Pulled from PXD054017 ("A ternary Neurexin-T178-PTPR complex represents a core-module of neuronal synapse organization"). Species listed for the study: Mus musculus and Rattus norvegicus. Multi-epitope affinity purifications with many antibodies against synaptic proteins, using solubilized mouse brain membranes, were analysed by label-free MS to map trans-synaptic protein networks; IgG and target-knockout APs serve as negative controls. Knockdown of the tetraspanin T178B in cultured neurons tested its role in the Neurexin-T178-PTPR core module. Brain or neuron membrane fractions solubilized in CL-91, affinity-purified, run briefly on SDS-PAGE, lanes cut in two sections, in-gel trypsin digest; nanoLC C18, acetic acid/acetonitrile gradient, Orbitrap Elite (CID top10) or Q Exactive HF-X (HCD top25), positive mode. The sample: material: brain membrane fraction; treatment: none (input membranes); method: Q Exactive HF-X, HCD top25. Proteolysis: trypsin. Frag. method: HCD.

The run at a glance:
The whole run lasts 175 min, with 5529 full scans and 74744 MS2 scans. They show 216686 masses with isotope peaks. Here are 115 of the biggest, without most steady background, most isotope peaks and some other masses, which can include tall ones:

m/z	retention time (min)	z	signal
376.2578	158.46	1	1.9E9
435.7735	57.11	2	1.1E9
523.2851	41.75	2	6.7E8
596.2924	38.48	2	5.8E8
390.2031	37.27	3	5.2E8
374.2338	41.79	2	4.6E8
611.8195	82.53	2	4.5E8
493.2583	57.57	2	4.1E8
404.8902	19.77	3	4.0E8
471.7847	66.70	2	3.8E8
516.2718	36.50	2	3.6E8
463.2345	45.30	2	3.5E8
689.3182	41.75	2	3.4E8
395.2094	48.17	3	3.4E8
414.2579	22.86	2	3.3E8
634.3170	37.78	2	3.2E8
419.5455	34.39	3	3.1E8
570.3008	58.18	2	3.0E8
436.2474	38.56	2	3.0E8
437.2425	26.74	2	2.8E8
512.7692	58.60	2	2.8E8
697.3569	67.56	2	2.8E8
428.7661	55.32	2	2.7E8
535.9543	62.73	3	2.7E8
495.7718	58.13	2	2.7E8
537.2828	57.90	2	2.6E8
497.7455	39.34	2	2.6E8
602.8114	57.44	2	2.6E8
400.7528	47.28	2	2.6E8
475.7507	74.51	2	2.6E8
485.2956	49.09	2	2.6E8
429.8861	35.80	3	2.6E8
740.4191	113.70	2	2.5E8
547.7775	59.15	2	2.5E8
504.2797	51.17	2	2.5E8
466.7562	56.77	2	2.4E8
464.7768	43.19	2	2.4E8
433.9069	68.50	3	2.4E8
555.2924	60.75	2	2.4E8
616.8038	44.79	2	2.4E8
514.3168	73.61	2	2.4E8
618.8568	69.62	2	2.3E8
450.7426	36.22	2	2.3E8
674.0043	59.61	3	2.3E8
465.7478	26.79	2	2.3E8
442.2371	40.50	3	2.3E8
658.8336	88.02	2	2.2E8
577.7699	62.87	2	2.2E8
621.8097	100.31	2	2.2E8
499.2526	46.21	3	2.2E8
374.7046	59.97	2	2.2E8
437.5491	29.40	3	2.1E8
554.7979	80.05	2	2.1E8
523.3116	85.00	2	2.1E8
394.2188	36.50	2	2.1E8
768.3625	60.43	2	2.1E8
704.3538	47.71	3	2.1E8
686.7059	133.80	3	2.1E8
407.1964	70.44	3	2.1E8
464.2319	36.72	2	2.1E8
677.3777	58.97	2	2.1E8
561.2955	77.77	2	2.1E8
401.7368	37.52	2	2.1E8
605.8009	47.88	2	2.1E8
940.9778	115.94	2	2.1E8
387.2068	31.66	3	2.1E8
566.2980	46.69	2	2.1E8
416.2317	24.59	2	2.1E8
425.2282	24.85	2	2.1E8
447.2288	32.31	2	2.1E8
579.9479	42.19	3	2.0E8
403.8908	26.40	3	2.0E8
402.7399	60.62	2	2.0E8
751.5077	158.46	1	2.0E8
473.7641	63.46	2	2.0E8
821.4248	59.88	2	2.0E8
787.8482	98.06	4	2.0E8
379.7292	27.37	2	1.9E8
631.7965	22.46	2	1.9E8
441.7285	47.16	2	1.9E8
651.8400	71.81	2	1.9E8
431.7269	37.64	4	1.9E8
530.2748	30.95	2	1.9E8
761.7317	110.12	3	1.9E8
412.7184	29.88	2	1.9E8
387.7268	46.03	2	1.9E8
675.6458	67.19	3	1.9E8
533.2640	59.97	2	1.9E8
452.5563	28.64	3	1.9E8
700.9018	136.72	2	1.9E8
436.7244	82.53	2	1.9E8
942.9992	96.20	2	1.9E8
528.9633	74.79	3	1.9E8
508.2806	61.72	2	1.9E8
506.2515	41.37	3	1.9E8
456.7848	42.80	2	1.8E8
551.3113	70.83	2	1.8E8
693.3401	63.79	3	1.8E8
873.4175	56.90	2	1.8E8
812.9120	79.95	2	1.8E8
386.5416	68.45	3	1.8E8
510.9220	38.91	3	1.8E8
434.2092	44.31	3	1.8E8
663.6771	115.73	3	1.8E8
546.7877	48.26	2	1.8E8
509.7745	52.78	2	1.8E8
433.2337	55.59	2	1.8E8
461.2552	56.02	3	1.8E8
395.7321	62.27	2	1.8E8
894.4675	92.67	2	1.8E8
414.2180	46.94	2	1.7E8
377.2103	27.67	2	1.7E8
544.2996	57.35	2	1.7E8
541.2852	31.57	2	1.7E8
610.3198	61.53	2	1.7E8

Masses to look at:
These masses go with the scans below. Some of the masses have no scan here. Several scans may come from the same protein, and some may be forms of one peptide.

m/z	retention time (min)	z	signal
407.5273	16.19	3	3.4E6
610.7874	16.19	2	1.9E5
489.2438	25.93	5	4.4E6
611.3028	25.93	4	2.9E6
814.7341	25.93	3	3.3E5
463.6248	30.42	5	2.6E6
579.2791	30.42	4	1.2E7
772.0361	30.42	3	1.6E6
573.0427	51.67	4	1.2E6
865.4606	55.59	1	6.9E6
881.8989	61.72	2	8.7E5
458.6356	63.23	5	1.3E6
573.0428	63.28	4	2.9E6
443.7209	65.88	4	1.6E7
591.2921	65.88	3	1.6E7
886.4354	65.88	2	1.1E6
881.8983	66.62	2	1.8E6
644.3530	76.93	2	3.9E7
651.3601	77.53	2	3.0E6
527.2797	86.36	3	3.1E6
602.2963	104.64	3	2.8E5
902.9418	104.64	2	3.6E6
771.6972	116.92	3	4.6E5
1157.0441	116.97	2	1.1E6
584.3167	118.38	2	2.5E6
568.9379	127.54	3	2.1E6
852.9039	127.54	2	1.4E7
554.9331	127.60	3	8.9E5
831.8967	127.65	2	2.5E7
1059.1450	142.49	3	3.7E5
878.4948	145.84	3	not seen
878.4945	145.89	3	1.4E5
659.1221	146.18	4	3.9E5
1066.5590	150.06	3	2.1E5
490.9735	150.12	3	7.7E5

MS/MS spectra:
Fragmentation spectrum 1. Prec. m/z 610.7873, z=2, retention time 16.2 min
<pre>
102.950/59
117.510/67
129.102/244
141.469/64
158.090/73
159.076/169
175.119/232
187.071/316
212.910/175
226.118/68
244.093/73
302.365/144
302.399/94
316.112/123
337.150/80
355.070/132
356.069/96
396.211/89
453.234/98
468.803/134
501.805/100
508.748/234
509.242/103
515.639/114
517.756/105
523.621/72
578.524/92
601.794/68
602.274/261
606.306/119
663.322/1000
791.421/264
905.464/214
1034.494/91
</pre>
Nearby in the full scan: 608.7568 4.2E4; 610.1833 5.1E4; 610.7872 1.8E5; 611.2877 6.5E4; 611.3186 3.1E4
Peak labels:
175.119	y1
606.306	y5
663.322	y6
791.421	y7
396.211	y7²⁺
905.464	y8
453.234	y8²⁺
1034.494	y9
517.756	y9²⁺
187.071	b2
316.112	b3
158.090	y1-NH3
508.748	y9-H2O²⁺
509.242	y9-NH3²⁺
159.076	a2
602.274	precursor-NH3²⁺
244.093	int EN
Peptide: GEENKGSNVMR 0.99
From: Inositol 1,4,5-trisphosphate-gated calcium channel ITPR1 (Itpr1, P11881)

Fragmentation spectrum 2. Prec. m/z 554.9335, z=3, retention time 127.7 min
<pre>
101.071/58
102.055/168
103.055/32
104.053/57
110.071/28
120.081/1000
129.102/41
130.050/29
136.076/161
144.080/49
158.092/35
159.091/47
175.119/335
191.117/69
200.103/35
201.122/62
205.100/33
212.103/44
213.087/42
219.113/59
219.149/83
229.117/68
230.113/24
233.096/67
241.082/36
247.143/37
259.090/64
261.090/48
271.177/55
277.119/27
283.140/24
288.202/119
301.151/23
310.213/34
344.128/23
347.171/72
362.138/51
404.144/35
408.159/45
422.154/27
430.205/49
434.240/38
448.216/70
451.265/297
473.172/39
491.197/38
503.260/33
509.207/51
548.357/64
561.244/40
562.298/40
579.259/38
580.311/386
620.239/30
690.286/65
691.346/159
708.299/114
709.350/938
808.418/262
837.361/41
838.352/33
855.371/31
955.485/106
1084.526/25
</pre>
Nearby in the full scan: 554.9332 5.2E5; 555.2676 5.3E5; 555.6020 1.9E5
Peak labels:
175.119	y1
288.202	y2
451.265	y3
580.311	y4
709.350	y5
808.418	y6
955.485	y7
1084.526	y8
219.113	b2
347.171	b3
448.216	b4
579.259	b5
708.299	b6
855.371	b7
158.092	y1-NH3
271.177	y2-NH3
434.240	y3-NH3
562.298	y4-H2O
691.346	y5-H2O
430.205	b4-H2O
561.244	b5-H2O
690.286	b6-H2O
837.361	b7-H2O
838.352	b7-NH3
191.117	a2
200.103	int AQ
201.122	int VE-CO
205.100	int TM-CO
212.103	int QT-H2O
219.149	int FV-CO
229.117	int VE
230.113	int QT
233.096	int TM
241.082	int EE-H2O
247.143	int FV
259.090	int EE
261.090	int ME
277.119	int EF
283.140	int AQT-H2O
301.151	int AQT
344.128	int TME-H2O
362.138	int TME
404.144	int EEY-H2O
408.159	int MEF
422.154	int EEY
509.207	int TMEF
101.071	immonium Q
102.055	immonium E
104.053	immonium M
120.081	immonium F
136.076	immonium Y
Peptide: FAQTMEFVEEYLR 0.99
From: Inositol 1,4,5-trisphosphate-gated calcium channel ITPR1 (Itpr1, P11881)

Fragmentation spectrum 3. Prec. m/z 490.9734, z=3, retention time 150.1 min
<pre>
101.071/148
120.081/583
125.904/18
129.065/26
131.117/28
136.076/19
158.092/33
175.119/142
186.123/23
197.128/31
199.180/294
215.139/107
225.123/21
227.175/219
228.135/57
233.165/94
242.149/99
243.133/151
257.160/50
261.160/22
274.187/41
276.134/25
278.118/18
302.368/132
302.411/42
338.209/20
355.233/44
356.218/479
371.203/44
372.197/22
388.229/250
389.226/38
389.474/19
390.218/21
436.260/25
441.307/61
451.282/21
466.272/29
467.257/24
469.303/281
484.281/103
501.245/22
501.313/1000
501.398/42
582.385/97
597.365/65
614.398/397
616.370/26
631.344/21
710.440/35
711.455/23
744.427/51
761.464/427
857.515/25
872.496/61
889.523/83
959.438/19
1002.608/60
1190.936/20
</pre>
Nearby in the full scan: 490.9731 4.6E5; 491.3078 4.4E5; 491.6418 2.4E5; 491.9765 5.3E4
Peak labels:
175.119	y1
274.187	y2
388.229	y3
501.313	y4
614.398	y5
761.464	y6
889.523	y7
1002.608	y8
227.175	b2
356.218	b3
469.303	b4
582.385	b5
710.440	b6
857.515	b7
158.092	y1-NH3
257.160	y2-NH3
371.203	y3-NH3
597.365	y5-NH3
872.496	y7-NH3
338.209	b3-H2O
199.180	a2
441.307	a4
215.139	int IE-CO
225.123	int IE-H2O
228.135	int LN
233.165	int FI-CO
242.149	int LQ
243.133	int IE
261.160	int FI
276.134	int QF
355.233	int ILQ
484.281	int EILQ
101.071	immonium Q
120.081	immonium F
389.226	y3 13C
711.455	b6 13C
Peptide: IIEILQFILNVR 0.75 or ILEILQFILNVR 0.25
From: Inositol 1,4,5-trisphosphate-gated calcium channel ITPR1 (Itpr1, P11881) (or a close relative)

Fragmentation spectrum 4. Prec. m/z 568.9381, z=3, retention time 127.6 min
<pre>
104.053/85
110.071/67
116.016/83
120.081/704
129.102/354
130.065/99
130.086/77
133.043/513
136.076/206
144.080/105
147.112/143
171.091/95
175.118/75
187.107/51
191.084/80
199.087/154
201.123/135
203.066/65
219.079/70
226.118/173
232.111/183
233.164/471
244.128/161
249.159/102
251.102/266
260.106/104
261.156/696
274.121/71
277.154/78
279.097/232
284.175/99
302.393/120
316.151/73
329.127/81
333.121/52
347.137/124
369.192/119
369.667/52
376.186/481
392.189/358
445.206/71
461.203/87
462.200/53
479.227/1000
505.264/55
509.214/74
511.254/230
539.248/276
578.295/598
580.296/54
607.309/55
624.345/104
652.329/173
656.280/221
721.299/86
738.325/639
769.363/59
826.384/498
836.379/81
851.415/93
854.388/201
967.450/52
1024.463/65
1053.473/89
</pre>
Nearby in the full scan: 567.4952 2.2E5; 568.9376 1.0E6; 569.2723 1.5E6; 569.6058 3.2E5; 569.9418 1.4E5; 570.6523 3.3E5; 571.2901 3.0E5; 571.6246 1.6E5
Peak labels:
147.112	y1
392.189	y3
479.227	y4
578.295	y5
738.325	y6
369.667	y6²⁺
851.415	y7
1053.473	y9
261.156	b2
376.186	b3
539.248	b4
652.329	b5
854.388	b7
129.102	y1-H2O
130.086	y1-NH3
244.128	y2-NH3
462.200	y4-NH3
721.299	y6-NH3
836.379	b7-H2O
233.164	a2
511.254	a4
624.345	a5
187.107	int VS
191.084	int SM-CO
201.123	int LS
203.066	int SD
219.079	int SM
232.111	int C[Carbamidomethyl]V-CO
249.159	int YL-CO
251.102	int DY-CO
260.106	int C[Carbamidomethyl]V
274.121	int LC[Carbamidomethyl]
277.154	int YL
279.097	int DY
316.151	int LSD
329.127	int C[Carbamidomethyl]VS-H2O
333.121	int SMN
347.137	int C[Carbamidomethyl]VS
505.264	int LDYL
104.053	immonium M
120.081	immonium F
133.043	immonium C(cam)
136.076	immonium Y
Peptide: FLDYLSDLC[Carbamidomethyl]VSMNK 0.99
From: Inositol 1,4,5-trisphosphate-gated calcium channel ITPR1 (Itpr1, P11881)

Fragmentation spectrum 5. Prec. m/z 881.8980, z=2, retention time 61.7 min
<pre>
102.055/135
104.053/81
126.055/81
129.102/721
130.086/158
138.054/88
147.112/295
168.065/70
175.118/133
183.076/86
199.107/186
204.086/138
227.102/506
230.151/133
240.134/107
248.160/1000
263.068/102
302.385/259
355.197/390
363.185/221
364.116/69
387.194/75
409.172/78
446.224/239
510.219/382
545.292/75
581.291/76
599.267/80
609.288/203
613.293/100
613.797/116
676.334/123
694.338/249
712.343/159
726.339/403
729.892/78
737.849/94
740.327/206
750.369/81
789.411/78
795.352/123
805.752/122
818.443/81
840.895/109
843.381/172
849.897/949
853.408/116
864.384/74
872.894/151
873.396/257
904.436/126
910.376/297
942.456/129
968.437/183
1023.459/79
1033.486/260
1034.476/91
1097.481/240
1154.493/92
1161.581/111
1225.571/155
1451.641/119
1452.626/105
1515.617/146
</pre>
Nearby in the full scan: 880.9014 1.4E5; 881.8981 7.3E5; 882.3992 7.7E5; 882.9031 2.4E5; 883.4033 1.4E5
Peak labels:
147.112	y1
248.160	y2
363.185	y3
510.219	y4
609.288	y5
740.327	y6
853.408	y7
968.437	y8
1097.481	y9
1225.571	y10
613.293	y10²⁺
726.339	y12²⁺
183.076	b2
409.172	b4
795.352	b7
910.376	b8
1023.459	b9
1154.493	b10
1515.617	b13
129.102	y1-H2O
130.086	y1-NH3
230.151	y2-H2O
446.224	y4-CH4SO
545.292	y5-CH4SO
676.334	y6-CH4SO
789.411	y7-CH4SO
904.436	y8-CH4SO
1033.486	y9-CH4SO
1161.581	y10-CH4SO
581.291	y10-CH4SO²⁺
694.338	y12-CH4SO²⁺
1451.641	b13-CH4SO
849.897	precursor-CH4SO²⁺
872.894	precursor-H2O²⁺
199.107	int EP-CO
227.102	int EP
263.068	int M[Oxidation]D
355.197	int PEK
364.116	int M[Oxidation]DT
599.267	int PEKED
712.343	int PEKEDI
102.055	immonium E
104.053	immonium M
613.797	y10²⁺ 13C
873.396	precursor-H2O²⁺ 13C
1034.476	y9-CH4SO 13C
1452.626	b13-CH4SO 13C
Peptide: [Gln->pyro-Glu]-QAEPEKEDIMVM[Oxidation]DTK 0.99
From: Inositol 1,4,5-trisphosphate-gated calcium channel ITPR1 (Itpr1, P11881)

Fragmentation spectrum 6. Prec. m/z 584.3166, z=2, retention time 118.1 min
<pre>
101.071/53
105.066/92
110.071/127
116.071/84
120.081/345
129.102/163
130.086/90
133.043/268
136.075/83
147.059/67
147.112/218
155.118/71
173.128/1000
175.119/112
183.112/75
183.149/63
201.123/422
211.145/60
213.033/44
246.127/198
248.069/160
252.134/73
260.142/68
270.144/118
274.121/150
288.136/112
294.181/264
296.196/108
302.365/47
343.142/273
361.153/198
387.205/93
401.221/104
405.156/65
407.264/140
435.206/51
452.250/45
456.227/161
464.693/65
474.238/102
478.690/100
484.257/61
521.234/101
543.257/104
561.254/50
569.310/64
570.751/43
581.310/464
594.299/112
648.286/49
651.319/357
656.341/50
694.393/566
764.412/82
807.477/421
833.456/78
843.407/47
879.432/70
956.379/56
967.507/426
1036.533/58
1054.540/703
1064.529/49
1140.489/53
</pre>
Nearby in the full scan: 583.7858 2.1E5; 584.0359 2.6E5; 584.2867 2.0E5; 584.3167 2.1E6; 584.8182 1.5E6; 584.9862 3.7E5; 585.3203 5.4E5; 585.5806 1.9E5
Peak labels:
147.112	y1
294.181	y2
407.264	y3
581.310	y4
694.393	y5
807.477	y6
967.507	y7
484.257	y7²⁺
1054.540	y8
201.123	b2
361.153	b3
474.238	b4
129.102	y1-H2O
130.086	y1-NH3
1036.533	y8-H2O
183.112	b2-H2O
343.142	b3-H2O
456.227	b4-H2O
569.310	b5-H2O
173.128	a2
246.127	int C[Carbamidomethyl]L-CO
248.069	int SC[Carbamidomethyl]
260.142	int LC[Propionamide]-CO
274.121	int C[Carbamidomethyl]L
288.136	int LC[Propionamide]
387.205	int C[Carbamidomethyl]LL
401.221	int LLC[Propionamide]
435.206	int C[Propionamide]IF
561.254	int C[Carbamidomethyl]LLC[Propionamide]
120.081	immonium F
133.043	immonium C(cam)
Peptide: ISC[Carbamidomethyl]LLC[Propionamide]IFK 0.90
From: Inositol 1,4,5-trisphosphate-gated calcium channel ITPR1 (Itpr1, P11881)

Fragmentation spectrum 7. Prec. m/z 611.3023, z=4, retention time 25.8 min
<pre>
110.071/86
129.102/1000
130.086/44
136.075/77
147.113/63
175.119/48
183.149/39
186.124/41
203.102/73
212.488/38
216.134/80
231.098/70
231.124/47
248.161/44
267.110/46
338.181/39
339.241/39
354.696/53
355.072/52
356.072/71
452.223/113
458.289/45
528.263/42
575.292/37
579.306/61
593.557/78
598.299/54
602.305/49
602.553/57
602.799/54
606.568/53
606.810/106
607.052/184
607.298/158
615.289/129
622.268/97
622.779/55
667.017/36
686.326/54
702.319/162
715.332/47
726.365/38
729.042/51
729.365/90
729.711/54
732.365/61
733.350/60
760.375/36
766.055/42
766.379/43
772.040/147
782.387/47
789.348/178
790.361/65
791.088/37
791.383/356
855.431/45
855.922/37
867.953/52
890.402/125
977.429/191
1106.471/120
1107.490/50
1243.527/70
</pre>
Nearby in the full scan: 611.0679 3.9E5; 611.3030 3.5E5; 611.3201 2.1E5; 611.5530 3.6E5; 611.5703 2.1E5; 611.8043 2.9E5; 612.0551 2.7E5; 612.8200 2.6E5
Peak labels:
175.119	y1
338.181	y2
452.223	y3
615.289	y4
702.319	y5
789.348	y6
890.402	y7
977.429	y8
1106.471	y9
1243.527	y10
622.268	y10²⁺
686.326	y11²⁺
791.383	y13²⁺
855.431	y14²⁺
772.040	y20³⁺
782.387	y13-H2O²⁺
715.332	b7-H2O
607.052	precursor-NH3⁴⁺
203.102	int TE-CO
216.134	int SK
231.098	int TE
267.110	int HE
339.241	int KPL
110.071	immonium H
136.075	immonium Y
607.298	precursor-NH3⁴⁺ 13C
622.779	y10²⁺ 13C
790.361	y6 13C
855.922	y14²⁺ 13C
1107.490	y9 13C
Peptide: KTEEGTSKPLKHESTSSYNYR 0.99
From: Inositol 1,4,5-trisphosphate-gated calcium channel ITPR1 (Itpr1, P11881)

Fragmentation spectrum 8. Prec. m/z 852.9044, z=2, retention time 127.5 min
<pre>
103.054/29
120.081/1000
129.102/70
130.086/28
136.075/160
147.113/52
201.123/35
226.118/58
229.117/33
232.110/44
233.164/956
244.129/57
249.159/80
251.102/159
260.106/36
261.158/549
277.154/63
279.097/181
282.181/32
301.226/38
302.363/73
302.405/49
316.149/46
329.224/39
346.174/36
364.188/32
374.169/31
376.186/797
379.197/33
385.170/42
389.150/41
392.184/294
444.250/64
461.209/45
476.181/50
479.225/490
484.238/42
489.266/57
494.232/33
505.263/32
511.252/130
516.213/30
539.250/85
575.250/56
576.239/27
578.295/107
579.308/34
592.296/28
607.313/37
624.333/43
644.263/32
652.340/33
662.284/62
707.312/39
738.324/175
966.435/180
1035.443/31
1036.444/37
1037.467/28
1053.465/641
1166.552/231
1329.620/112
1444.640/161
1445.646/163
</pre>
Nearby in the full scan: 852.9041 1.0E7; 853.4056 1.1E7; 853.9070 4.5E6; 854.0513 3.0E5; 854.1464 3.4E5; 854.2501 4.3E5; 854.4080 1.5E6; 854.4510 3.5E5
The same neutral mass as scan 4, in a different charge state and at about the same time. The peaks in common include scan 4's b3, b4, b5, y1, y4, y5, y6 and y9.
Peak labels:
147.113	y1
479.225	y4
578.295	y5
738.324	y6
966.435	y8
1053.465	y9
1166.552	y10
1329.620	y11
261.158	b2
376.186	b3
539.250	b4
652.340	b5
1444.640	b12
129.102	y1-H2O
130.086	y1-NH3
244.129	y2-NH3
461.209	y4-H2O
1035.443	y9-H2O
1036.444	y9-NH3
233.164	a2
511.252	a4
624.333	a5
201.123	int LS
229.117	int LD
232.110	int C[Carbamidomethyl]V-CO
249.159	int YL-CO
251.102	int DY-CO
260.106	int C[Carbamidomethyl]V
277.154	int YL
279.097	int DY
316.149	int LSD
346.174	int YLS-H2O
364.188	int YLS
389.150	int DLC[Carbamidomethyl]
392.184	int LDY
476.181	int SDLC[Carbamidomethyl]
505.263	int LDYL
120.081	immonium F
136.075	immonium Y
1445.646	b12 13C
Peptide: FLDYLSDLC[Carbamidomethyl]VSMNK 0.99
From: Inositol 1,4,5-trisphosphate-gated calcium channel ITPR1 (Itpr1, P11881)

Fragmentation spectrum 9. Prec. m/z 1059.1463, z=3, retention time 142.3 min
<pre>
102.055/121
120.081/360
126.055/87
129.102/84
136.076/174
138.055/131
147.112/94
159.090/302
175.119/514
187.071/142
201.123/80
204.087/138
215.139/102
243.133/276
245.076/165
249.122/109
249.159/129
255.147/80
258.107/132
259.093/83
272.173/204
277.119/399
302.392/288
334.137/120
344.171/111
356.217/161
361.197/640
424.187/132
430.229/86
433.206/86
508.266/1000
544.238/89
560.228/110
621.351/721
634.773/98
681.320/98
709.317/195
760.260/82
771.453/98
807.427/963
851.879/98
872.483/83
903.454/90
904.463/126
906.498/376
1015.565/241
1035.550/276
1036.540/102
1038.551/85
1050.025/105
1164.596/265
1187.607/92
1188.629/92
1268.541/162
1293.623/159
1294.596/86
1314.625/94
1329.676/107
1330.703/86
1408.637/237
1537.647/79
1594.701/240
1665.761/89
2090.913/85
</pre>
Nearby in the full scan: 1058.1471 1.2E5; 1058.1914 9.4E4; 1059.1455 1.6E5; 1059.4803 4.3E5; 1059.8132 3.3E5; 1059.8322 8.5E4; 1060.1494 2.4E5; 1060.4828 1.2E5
Peak labels:
175.119	y1
361.197	y2
508.266	y3
621.351	y4
807.427	y5
906.498	y6
1035.550	y7
1164.596	y8
1293.623	y9
1408.637	y10
1594.701	y12
1665.761	y13
277.119	b2
424.187	b3
709.317	b6
1268.541	b12
344.171	y2-NH3
249.122	a2
681.320	a6
187.071	int EG
215.139	int LE-CO
243.133	int LE
245.076	int ED
258.107	int EAG
259.093	int EE
334.137	int FEG
433.206	int FEGV
544.238	int EEVW
102.055	immonium E
120.081	immonium F
159.090	immonium W
1036.540	y7 13C
Peptide: FEFEGVSTGENALEAGEDEEEVWLFWR 0.99
From: Inositol 1,4,5-trisphosphate-gated calcium channel ITPR1 (Itpr1, P11881)

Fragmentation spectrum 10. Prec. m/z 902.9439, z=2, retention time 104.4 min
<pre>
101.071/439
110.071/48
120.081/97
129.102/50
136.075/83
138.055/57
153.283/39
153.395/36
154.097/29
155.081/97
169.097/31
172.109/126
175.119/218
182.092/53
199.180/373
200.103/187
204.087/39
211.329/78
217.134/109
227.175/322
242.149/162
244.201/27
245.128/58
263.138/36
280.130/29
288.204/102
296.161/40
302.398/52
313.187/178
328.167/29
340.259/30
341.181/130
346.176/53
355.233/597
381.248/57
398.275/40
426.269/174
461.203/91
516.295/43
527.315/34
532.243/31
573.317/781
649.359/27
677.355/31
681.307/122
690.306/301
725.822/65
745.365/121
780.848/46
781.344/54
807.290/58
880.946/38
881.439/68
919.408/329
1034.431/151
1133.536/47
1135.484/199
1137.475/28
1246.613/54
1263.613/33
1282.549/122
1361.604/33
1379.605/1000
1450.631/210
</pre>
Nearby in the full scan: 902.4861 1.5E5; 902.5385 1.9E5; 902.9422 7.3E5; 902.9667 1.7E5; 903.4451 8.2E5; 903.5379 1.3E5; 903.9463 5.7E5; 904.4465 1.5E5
Peak labels:
175.119	y1
288.204	y2
516.295	y4
573.317	y5
745.365	y7
919.408	y8
1034.431	y9
1135.484	y10
1282.549	y11
1379.605	y12
690.306	y12²⁺
1450.631	y13
725.822	y13²⁺
227.175	b2
355.233	b3
426.269	b4
1361.604	y12-H2O
681.307	y12-H2O²⁺
780.848	y14-H2O²⁺
781.344	y14-NH3²⁺
199.180	a2
398.275	a4
155.081	int GP
169.097	int AP
172.109	int QA-CO
200.103	int QA
217.134	int PF-CO
242.149	int LQ
245.128	int PF
313.187	int LQA
328.167	int PFT-H2O
346.176	int PFT
461.203	int PFTD
101.071	immonium Q
120.081	immonium F
Peptide: LLQAPFTDC[Propionamide]GDGPMLR 0.90
From: Inositol 1,4,5-trisphosphate-gated calcium channel ITPR1 (Itpr1, P11881)

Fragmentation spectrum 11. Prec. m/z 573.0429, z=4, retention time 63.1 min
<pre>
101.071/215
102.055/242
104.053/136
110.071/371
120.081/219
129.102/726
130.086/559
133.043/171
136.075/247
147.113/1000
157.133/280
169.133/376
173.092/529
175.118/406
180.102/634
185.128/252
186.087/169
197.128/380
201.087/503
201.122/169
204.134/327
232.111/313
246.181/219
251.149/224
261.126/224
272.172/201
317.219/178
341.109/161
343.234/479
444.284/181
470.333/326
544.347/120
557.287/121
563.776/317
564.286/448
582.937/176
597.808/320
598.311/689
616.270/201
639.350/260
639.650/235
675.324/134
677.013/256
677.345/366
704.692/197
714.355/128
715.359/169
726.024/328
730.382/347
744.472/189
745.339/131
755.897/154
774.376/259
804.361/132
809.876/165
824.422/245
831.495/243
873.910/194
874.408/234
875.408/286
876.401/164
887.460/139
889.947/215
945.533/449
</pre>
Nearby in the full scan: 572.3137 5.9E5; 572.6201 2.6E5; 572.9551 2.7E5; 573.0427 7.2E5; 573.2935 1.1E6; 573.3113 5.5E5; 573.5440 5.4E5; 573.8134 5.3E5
Peak labels:
147.113	y1
246.181	y2
343.234	y3
444.284	y4
755.897	y13²⁺
824.422	y14²⁺
889.947	y15²⁺
677.013	y17³⁺
726.024	y18³⁺
261.126	b2
809.876	b13²⁺
873.910	b14²⁺
582.937	b14³⁺
129.102	y1-H2O
130.086	y1-NH3
197.128	b2-CH4SO
101.071	immonium Q
102.055	immonium E
104.053	immonium M
110.071	immonium H
677.345	y17³⁺ 13C
874.408	b14²⁺ 13C
Peptide: LM[Oxidation]LHMHVDRDPQEQVTPVK 0.90 or LMLHM[Oxidation]HVDRDPQEQVTPVK 0.05
From: Inositol 1,4,5-trisphosphate-gated calcium channel ITPR1 (Itpr1, P11881)

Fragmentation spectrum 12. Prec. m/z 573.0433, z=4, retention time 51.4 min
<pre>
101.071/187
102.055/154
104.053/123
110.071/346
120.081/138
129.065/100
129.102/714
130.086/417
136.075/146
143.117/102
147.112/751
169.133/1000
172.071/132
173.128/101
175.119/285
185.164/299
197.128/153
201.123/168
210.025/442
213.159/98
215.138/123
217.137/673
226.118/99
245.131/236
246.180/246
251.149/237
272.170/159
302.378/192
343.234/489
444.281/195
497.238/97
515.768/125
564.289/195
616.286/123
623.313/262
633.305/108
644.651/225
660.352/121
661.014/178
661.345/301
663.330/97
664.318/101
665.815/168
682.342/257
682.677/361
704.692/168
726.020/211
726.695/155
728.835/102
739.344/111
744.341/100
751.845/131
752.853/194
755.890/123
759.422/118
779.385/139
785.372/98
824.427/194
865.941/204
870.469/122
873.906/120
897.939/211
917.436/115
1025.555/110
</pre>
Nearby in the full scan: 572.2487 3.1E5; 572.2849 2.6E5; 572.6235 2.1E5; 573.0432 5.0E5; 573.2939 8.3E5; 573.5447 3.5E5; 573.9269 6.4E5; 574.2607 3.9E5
Same precursor as scan 11, but 12 min earlier. A modification may sit on another residue here, which would move the fragments between the two sites. Recurring here: scan 11's b14²⁺, y1, y2, y3, y4, y13²⁺, y14²⁺ and y18³⁺.
Peak labels:
147.112	y1
246.180	y2
343.234	y3
444.281	y4
1025.555	y9
755.890	y13²⁺
824.427	y14²⁺
897.939	y15²⁺
644.651	y16³⁺
682.342	y17³⁺
726.020	y18³⁺
245.131	b2
497.238	b8²⁺
873.906	b14²⁺
129.102	y1-H2O
130.086	y1-NH3
865.941	y15-CH4SO²⁺
217.137	a2
101.071	immonium Q
102.055	immonium E
104.053	immonium M
110.071	immonium H
682.677	y17³⁺ 13C
Peptide: LMLHM[Oxidation]HVDRDPQEQVTPVK 0.95
From: Inositol 1,4,5-trisphosphate-gated calcium channel ITPR1 (Itpr1, P11881)

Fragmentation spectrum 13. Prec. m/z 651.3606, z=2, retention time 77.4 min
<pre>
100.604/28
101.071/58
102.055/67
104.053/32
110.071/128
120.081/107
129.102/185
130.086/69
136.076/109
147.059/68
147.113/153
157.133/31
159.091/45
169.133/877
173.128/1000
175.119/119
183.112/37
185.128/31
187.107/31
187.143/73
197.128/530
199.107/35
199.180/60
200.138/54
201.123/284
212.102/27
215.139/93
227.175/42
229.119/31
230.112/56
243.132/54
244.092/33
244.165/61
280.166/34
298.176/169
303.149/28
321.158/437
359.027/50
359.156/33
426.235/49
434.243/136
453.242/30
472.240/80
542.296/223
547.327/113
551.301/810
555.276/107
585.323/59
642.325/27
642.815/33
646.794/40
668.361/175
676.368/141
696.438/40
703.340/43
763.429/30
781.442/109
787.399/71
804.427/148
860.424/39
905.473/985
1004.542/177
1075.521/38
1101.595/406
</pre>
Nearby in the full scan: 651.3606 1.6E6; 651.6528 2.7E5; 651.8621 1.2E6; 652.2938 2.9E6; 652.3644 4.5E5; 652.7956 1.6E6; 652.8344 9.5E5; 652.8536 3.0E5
Peak labels:
147.113	y1
321.158	y2
434.243	y3
547.327	y4
676.368	y5
804.427	y6
905.473	y7
453.242	y7²⁺
1004.542	y8
1101.595	y9
551.301	y9²⁺
201.123	b2
298.176	b3
129.102	y1-H2O
130.086	y1-NH3
303.149	y2-H2O
787.399	y6-NH3
542.296	y9-H2O²⁺
183.112	b2-H2O
280.166	b3-H2O
173.128	a2
169.133	int PV-CO
197.128	int PV
199.180	int LI-CO
212.102	int TQ-H2O
215.139	int EL-CO
227.175	int LI
230.112	int TQ
243.132	int EL
359.156	int TQE
426.235	int PVTQ
472.240	int TQEL
555.276	int PVTQE
668.361	int PVTQEL
101.071	immonium Q
102.055	immonium E
Peptide: SIPVTQELIC[Propionamide]K 0.90
From: Inositol 1,4,5-trisphosphate-gated calcium channel ITPR1 (Itpr1, P11881)

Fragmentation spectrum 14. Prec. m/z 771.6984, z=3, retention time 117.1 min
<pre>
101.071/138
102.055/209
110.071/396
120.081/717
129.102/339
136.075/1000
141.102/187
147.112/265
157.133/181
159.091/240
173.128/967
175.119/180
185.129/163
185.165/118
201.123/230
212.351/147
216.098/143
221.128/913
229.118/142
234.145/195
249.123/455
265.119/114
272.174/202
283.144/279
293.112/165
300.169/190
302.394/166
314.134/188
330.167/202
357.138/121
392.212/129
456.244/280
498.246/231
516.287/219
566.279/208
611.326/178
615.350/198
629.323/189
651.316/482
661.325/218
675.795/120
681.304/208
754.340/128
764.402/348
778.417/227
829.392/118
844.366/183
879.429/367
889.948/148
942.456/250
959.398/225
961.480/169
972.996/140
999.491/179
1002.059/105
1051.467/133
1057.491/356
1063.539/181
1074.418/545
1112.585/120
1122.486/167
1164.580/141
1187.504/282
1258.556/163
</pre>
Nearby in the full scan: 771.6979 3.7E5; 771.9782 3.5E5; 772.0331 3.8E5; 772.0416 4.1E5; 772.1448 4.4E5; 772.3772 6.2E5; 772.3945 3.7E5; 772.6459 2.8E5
Peak labels:
147.112	y1
234.145	y2
392.212	y4
566.279	y6
681.304	y7
844.366	y8
959.398	y9
1074.418	y10
1187.504	y11
1258.556	y12
300.169	b2
629.323	b5
942.456	b8
129.102	y1-H2O
159.091	y3-H2O²⁺
611.326	b5-H2O
272.174	a2
314.134	int PSE
330.167	int SEI
102.055	immonium E
136.075	immonium Y
Peptide: LWSEIPSEIAIDDYDSSGTSK 0.99
From: Inositol 1,4,5-trisphosphate-gated calcium channel ITPR1 (Itpr1, P11881)

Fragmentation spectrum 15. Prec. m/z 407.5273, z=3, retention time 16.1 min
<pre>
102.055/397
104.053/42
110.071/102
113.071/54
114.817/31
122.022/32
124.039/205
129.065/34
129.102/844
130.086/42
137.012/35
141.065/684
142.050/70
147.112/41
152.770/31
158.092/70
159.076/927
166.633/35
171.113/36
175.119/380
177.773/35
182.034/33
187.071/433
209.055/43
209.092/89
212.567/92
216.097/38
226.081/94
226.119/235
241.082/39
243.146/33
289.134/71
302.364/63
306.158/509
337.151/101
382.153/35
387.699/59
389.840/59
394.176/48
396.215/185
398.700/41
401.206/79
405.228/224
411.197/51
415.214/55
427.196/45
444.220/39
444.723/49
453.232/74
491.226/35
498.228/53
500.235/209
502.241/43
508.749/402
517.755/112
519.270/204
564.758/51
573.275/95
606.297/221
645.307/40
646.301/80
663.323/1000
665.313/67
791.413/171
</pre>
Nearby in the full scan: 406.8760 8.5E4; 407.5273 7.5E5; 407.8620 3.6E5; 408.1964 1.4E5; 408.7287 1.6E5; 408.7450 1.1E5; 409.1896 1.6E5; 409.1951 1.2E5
The same neutral mass as scan 1, in a different charge state and at about the same time. The peaks in common include scan 1's b2, y1, y5, y6, y7, y7²⁺, y8²⁺ and y9²⁺.
Peak labels:
175.119	y1
306.158	y2
405.228	y3
519.270	y4
606.297	y5
663.323	y6
791.413	y7
396.215	y7²⁺
453.232	y8²⁺
517.755	y9²⁺
187.071	b2
158.092	y1-NH3
289.134	y2-NH3
502.241	y4-NH3
645.307	y6-H2O
646.301	y6-NH3
387.699	y7-NH3²⁺
444.723	y8-NH3²⁺
508.749	y9-H2O²⁺
573.275	y10-H2O²⁺
159.076	a2
243.146	int NK
102.055	immonium E
104.053	immonium M
Peptide: GEENKGSNVMR 0.99
From: Inositol 1,4,5-trisphosphate-gated calcium channel ITPR1 (Itpr1, P11881)

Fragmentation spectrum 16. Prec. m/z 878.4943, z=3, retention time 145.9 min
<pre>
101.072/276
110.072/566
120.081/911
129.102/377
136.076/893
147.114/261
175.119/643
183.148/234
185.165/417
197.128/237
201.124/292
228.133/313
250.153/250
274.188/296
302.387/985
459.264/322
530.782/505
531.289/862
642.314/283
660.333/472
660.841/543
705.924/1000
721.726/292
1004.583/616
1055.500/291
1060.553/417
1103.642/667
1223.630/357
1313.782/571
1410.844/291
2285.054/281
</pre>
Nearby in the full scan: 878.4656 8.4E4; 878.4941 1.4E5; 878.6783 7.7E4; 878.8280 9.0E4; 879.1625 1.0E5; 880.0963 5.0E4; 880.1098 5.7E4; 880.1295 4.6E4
Peak labels:
175.119	y1
1004.583	y9
1103.642	y10
1313.782	y12
1410.844	y13
705.924	y13²⁺
1060.553	b9
530.782	b9²⁺
1223.630	b10
660.841	b11²⁺
185.165	a2
101.072	immonium Q
110.072	immonium H
120.081	immonium F
136.076	immonium Y
Peptide: VLLHLTMHDYPPLVSGALQLLFR 0.90
From: Inositol 1,4,5-trisphosphate-gated calcium channel ITPR1 (Itpr1, P11881)

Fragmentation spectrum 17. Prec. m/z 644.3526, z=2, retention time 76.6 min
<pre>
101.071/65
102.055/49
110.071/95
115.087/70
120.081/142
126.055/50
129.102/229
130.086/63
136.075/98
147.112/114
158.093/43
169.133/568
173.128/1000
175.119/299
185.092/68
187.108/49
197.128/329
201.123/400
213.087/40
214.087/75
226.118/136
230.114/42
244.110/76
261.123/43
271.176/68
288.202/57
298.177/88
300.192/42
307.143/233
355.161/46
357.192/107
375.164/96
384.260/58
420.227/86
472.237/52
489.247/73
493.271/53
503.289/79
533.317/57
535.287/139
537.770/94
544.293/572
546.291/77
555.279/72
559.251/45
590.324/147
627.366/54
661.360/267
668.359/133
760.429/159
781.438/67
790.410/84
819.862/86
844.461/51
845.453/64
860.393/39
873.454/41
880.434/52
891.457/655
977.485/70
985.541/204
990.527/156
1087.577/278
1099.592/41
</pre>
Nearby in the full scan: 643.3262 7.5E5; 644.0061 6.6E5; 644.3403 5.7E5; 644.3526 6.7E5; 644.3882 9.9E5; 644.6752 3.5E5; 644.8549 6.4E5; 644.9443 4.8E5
Compared with scan 13, this peptide measures about 14.02 Da lighter. Recurring here: scan 13's b2, b3 and y1. Shifted by that mass: scan 13's y2 to 307.143, y3 to 420.227, y6 to 790.410, y7 to 891.457, y8 to 990.527.
Peak labels:
147.112	y1
307.143	y2
420.227	y3
790.410	y6
891.457	y7
990.527	y8
1087.577	y9
544.293	y9²⁺
201.123	b2
298.177	b3
129.102	y1-H2O
130.086	y1-NH3
873.454	y7-H2O
535.287	y9-H2O²⁺
173.128	a2
169.133	int PV-CO
197.128	int PV
230.114	int TQ
472.237	int TQEL
555.279	int PVTQE
101.071	immonium Q
102.055	immonium E
Peptide: SIPVTQELIC[Carbamidomethyl]K 0.99
From: Inositol 1,4,5-trisphosphate-gated calcium channel ITPR1 (Itpr1, P11881)
Apparently also in the isolation window: TVVSPSPYNPQVASGTLGR, charge 3, m/z 644.01; its peaks: y1 175.119, b3 300.192, y5 503.289, y6 590.324, y7 661.360, b7 668.359, y8 760.429, y10 985.541, y11 1099.592

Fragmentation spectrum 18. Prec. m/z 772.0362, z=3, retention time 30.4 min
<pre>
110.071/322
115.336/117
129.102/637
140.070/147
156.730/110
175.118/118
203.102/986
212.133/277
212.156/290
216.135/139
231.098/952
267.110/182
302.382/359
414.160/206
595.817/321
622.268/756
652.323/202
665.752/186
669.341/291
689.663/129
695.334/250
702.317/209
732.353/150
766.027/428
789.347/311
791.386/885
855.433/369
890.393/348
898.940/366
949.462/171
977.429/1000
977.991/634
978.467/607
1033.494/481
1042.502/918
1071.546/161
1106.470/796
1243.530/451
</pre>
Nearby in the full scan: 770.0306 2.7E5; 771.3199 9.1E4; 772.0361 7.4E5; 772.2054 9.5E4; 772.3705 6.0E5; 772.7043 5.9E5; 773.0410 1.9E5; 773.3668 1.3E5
Relative to scan 7, the neutral mass is about 128.09 Da lighter. The peaks in common include that scan's y6, y7, y8, y9, y10, y10²⁺, y13²⁺ and y14²⁺.
Peak labels:
175.118	y1
702.317	y5
789.347	y6
890.393	y7
977.429	y8
1106.470	y9
1243.530	y10
622.268	y10²⁺
791.386	y13²⁺
855.433	y14²⁺
898.940	y15²⁺
949.462	y16²⁺
977.991	y17²⁺
652.323	y17³⁺
1042.502	y18²⁺
695.334	y18³⁺
231.098	b2
1071.546	b10
669.341	b12²⁺
1033.494	y18-H2O²⁺
595.817	b11-H2O²⁺
203.102	a2
766.027	precursor-H2O³⁺
216.135	int SK
267.110	int HE
110.071	immonium H
Peptide: TEEGTSKPLKHESTSSYNYR 0.99
From: Inositol 1,4,5-trisphosphate-gated calcium channel ITPR1 (Itpr1, P11881)

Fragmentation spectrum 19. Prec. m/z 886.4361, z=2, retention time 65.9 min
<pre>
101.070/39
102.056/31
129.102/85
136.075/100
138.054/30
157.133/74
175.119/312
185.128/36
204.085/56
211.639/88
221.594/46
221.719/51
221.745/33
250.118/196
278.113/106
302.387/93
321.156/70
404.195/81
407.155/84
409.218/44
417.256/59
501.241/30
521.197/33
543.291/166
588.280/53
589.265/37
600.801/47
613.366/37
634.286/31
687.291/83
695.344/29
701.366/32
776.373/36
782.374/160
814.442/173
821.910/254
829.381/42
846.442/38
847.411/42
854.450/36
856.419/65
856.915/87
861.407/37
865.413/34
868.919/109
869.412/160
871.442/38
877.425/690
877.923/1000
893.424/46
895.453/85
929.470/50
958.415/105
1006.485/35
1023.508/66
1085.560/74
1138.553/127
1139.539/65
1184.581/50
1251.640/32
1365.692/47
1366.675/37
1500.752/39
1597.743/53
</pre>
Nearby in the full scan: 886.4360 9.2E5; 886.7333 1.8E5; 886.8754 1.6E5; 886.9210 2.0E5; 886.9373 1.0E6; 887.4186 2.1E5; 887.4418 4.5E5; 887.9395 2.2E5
Peak labels:
175.119	y1
501.241	y3
588.280	y4
701.366	y5
814.442	y6
929.470	y7
1085.560	y8
543.291	y8²⁺
600.801	y9²⁺
821.910	y13²⁺
687.291	b6
958.415	b8
1184.581	b10
1597.743	b13
321.156	y2-NH3
102.056	a1
877.425	precursor-H2O²⁺
877.923	precursor-NH3²⁺
101.070	immonium Q
136.075	immonium Y
Peptide: EGQKEDRDILSYYR 0.99
From: Inositol 1,4,5-trisphosphate-gated calcium channel ITPR1 (Itpr1, P11881)

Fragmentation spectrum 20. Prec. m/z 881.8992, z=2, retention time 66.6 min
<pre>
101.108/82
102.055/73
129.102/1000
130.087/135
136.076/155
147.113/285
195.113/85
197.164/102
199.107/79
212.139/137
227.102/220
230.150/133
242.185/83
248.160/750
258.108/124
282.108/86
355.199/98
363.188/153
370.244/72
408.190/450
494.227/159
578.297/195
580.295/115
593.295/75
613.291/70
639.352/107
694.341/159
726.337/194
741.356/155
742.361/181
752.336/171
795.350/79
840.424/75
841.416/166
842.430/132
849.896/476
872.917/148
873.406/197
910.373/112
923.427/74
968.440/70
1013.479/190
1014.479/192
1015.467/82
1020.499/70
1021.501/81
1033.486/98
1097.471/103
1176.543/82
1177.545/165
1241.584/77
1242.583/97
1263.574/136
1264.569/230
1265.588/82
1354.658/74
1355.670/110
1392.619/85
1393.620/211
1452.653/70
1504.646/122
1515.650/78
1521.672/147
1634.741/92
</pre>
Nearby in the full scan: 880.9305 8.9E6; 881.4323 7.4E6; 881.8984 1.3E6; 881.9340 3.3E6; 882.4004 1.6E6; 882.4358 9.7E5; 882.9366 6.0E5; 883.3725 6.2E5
The same precursor as scan 5, but 5 min later. A modification may sit on another residue here, which would move the fragments between the two sites. Recurring here: that scan's b8, y1, y2, y3, y8, y9, y10²⁺ and y12²⁺.
Peak labels:
147.113	y1
248.160	y2
363.188	y3
494.227	y4
593.295	y5
968.440	y8
1097.471	y9
613.291	y10²⁺
726.337	y12²⁺
795.350	b7
910.373	b8
1515.650	b13
129.102	y1-H2O
130.087	y1-NH3
230.150	y2-H2O
1033.486	y9-CH4SO
694.341	y12-CH4SO²⁺
1634.741	y14-NH3
849.896	precursor-CH4SO²⁺
355.199	int PEK
101.108	immonium K
102.055	immonium E
Peptide: [Gln->pyro-Glu]-QAEPEKEDIM[Oxidation]VMDTK 0.99
From: Inositol 1,4,5-trisphosphate-gated calcium channel ITPR1 (Itpr1, P11881)
Apparently also in the isolation window: KIQESYGDVYGIC[Carbamidomethyl]TK, charge 2, m/z 880.93; its peaks: b2 242.185, b3 370.244, y3 408.190, y5 578.297, y6 741.356, y7 840.424, b9 1020.499

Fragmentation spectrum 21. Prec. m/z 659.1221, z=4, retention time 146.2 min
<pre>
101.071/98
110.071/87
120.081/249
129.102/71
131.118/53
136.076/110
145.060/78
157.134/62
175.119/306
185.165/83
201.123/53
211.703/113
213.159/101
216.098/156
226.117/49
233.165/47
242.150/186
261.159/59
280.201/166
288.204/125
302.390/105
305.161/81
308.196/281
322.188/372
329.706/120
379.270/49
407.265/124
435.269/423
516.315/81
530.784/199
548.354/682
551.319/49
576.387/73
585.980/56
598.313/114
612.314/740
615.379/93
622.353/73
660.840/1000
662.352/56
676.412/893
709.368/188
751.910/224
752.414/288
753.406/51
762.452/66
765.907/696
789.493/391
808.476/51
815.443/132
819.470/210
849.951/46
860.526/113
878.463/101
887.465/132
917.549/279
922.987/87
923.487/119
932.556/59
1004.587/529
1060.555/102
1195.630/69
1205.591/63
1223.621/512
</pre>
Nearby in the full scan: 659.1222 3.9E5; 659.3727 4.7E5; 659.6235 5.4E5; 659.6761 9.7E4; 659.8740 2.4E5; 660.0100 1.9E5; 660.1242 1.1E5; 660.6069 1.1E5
The same neutral mass as scan 16, at another charge and at about the same time. Shared peaks include scan 16's b9, b9²⁺, b10, b11²⁺, y1 and y9.
Peak labels:
175.119	y1
322.188	y2
435.269	y3
548.354	y4
676.412	y5
789.493	y6
860.526	y7
917.549	y8
1004.587	y9
213.159	b2
576.387	b5
808.476	b7
1060.555	b9
530.784	b9²⁺
1223.621	b10
612.314	b10²⁺
660.840	b11²⁺
709.368	b12²⁺
765.907	b13²⁺
815.443	b14²⁺
887.465	b16²⁺
922.987	b17²⁺
305.161	y2-NH3
849.951	b15-H2O²⁺
878.463	b16-H2O²⁺
185.165	a2
1195.630	a10
145.060	int SG
216.098	int SGA
233.165	int LF-CO
242.150	int LQ
261.159	int LF
308.196	int PPL
407.265	int PPLV
551.319	int PPLVSG
101.071	immonium Q
110.071	immonium H
120.081	immonium F
136.076	immonium Y
923.487	b17²⁺ 13C
Peptide: VLLHLTMHDYPPLVSGALQLLFR 0.99
From: Inositol 1,4,5-trisphosphate-gated calcium channel ITPR1 (Itpr1, P11881)

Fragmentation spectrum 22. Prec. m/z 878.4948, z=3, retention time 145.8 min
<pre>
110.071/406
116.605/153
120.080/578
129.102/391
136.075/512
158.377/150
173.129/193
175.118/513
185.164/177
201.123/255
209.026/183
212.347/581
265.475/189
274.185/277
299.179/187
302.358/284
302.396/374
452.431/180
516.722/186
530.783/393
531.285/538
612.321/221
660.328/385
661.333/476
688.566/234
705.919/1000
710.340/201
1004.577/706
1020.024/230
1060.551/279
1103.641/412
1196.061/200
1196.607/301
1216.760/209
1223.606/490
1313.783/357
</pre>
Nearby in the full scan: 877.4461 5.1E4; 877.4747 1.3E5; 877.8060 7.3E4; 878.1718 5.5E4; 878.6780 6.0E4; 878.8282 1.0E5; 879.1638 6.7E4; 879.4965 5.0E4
Same precursor as scan 16 and at about the same time. Shared peaks include scan 16's b9, b9²⁺, b10, y1, y9, y10, y12 and y13²⁺.
Peak labels:
175.118	y1
1004.577	y9
1103.641	y10
1216.760	y11
1313.783	y12
705.919	y13²⁺
1060.551	b9
530.783	b9²⁺
1223.606	b10
612.321	b10²⁺
185.164	a2
110.071	immonium H
120.080	immonium F
136.075	immonium Y
Peptide: VLLHLTMHDYPPLVSGALQLLFR 0.90
From: Inositol 1,4,5-trisphosphate-gated calcium channel ITPR1 (Itpr1, P11881)

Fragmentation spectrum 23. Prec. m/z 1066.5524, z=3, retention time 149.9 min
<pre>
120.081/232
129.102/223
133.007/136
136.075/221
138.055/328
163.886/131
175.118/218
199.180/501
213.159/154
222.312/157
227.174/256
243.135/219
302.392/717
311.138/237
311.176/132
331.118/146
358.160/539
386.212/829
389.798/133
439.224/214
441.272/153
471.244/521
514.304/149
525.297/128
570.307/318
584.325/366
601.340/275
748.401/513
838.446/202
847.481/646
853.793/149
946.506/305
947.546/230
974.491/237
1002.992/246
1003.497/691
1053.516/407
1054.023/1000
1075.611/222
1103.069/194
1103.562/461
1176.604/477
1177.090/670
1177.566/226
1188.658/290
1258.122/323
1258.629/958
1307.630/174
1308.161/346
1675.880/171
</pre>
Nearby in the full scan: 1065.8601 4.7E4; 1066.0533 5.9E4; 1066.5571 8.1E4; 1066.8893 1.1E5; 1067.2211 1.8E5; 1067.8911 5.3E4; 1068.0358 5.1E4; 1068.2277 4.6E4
Peak labels:
175.118	y1
386.212	y3
514.304	y4
601.340	y5
748.401	y6
847.481	y7
1075.611	y9
1188.658	y10
1675.880	y15
838.446	y15²⁺
974.491	y18²⁺
1002.992	y19²⁺
1053.516	y20²⁺
1103.069	y21²⁺
1176.604	y22²⁺
1258.122	y23²⁺
1307.630	y24²⁺
227.174	b2
471.244	b4
584.325	b5
199.180	a2
213.159	int LV
243.135	int LE
311.138	int YF
358.160	int LED
441.272	int VLEV
120.081	immonium F
136.075	immonium Y
1054.023	y20²⁺ 13C
1103.562	y21²⁺ 13C
1177.090	y22²⁺ 13C
Peptide: LLEDLVYFVTGGTNSGQ[Deamidated]DVLEVVFSKPNR 0.70 or LLEDLVYFVTGGTN[Deamidated]SGQDVLEVVFSKPNR 0.20
From: Inositol 1,4,5-trisphosphate-gated calcium channel ITPR1 (Itpr1, P11881)

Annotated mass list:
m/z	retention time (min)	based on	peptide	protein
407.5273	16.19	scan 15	GEENKGSNVMR	Itpr1
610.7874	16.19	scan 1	GEENKGSNVMR	Itpr1
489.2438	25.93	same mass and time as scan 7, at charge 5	KTEEGTSKPLKHESTSSYNYR	Itpr1
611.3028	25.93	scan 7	KTEEGTSKPLKHESTSSYNYR	Itpr1
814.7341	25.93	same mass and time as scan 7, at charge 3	KTEEGTSKPLKHESTSSYNYR	Itpr1
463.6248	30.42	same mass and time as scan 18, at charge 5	TEEGTSKPLKHESTSSYNYR	Itpr1
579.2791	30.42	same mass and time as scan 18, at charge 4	TEEGTSKPLKHESTSSYNYR	Itpr1
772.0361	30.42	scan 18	TEEGTSKPLKHESTSSYNYR	Itpr1
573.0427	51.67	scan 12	LMLHM[Oxidation]HVDRDPQEQVTPVK	Itpr1
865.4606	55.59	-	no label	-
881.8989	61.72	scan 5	[Gln->pyro-Glu]-QAEPEKEDIMVM[Oxidation]DTK	Itpr1
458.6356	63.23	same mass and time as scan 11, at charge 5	LM[Oxidation]LHMHVDRDPQEQVTPVK (site uncertain)	Itpr1
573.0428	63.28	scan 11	LM[Oxidation]LHMHVDRDPQEQVTPVK (site uncertain)	Itpr1
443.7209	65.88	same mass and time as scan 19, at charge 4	EGQKEDRDILSYYR	Itpr1
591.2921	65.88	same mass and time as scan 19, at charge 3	EGQKEDRDILSYYR	Itpr1
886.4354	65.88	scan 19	EGQKEDRDILSYYR	Itpr1
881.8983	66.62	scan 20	[Gln->pyro-Glu]-QAEPEKEDIM[Oxidation]VMDTK	Itpr1
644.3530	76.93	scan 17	SIPVTQELIC[Carbamidomethyl]K	Itpr1
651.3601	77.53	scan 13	SIPVTQELIC[Propionamide]K	Itpr1
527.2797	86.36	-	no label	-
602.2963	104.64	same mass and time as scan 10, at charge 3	LLQAPFTDC[Propionamide]GDGPMLR	Itpr1
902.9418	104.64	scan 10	LLQAPFTDC[Propionamide]GDGPMLR	Itpr1
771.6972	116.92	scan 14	LWSEIPSEIAIDDYDSSGTSK	Itpr1
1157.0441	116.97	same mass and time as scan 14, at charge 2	LWSEIPSEIAIDDYDSSGTSK	Itpr1
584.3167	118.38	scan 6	ISC[Carbamidomethyl]LLC[Propionamide]IFK	Itpr1
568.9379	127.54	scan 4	FLDYLSDLC[Carbamidomethyl]VSMNK	Itpr1
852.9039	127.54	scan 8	FLDYLSDLC[Carbamidomethyl]VSMNK	Itpr1
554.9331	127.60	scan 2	FAQTMEFVEEYLR	Itpr1
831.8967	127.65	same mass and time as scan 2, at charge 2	FAQTMEFVEEYLR	Itpr1
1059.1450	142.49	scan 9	FEFEGVSTGENALEAGEDEEEVWLFWR	Itpr1
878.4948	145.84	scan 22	VLLHLTMHDYPPLVSGALQLLFR	Itpr1
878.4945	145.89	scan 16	VLLHLTMHDYPPLVSGALQLLFR	Itpr1
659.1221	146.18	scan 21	VLLHLTMHDYPPLVSGALQLLFR	Itpr1
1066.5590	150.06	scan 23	LLEDLVYFVTGGTNSGQ[Deamidated]DVLEVVFSKPNR (site uncertain)	Itpr1
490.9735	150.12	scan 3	IIEILQFILNVR (I or L uncertain)	Itpr1 (or a close relative)

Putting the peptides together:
- Scans 1, 2, 3, 4, 5, 6, 7, 8, 9, 10, 11, 12, 13, 14, 15, 16, 17, 18, 19, 20, 21, 22 and 23: 16 peptides of Inositol 1,4,5-trisphosphate-gated calcium channel ITPR1 (Itpr1, P11881). These scans cover residues 476-504, 522-537, 630-654, 675-701, 721-734, 784-802, 806-826, 833-845, 912-922, 957-971, 974-985, 990-998, 1063-1085 and 1154-1174 of its 2749 residues. 1 of the peptides could also come from a close relative.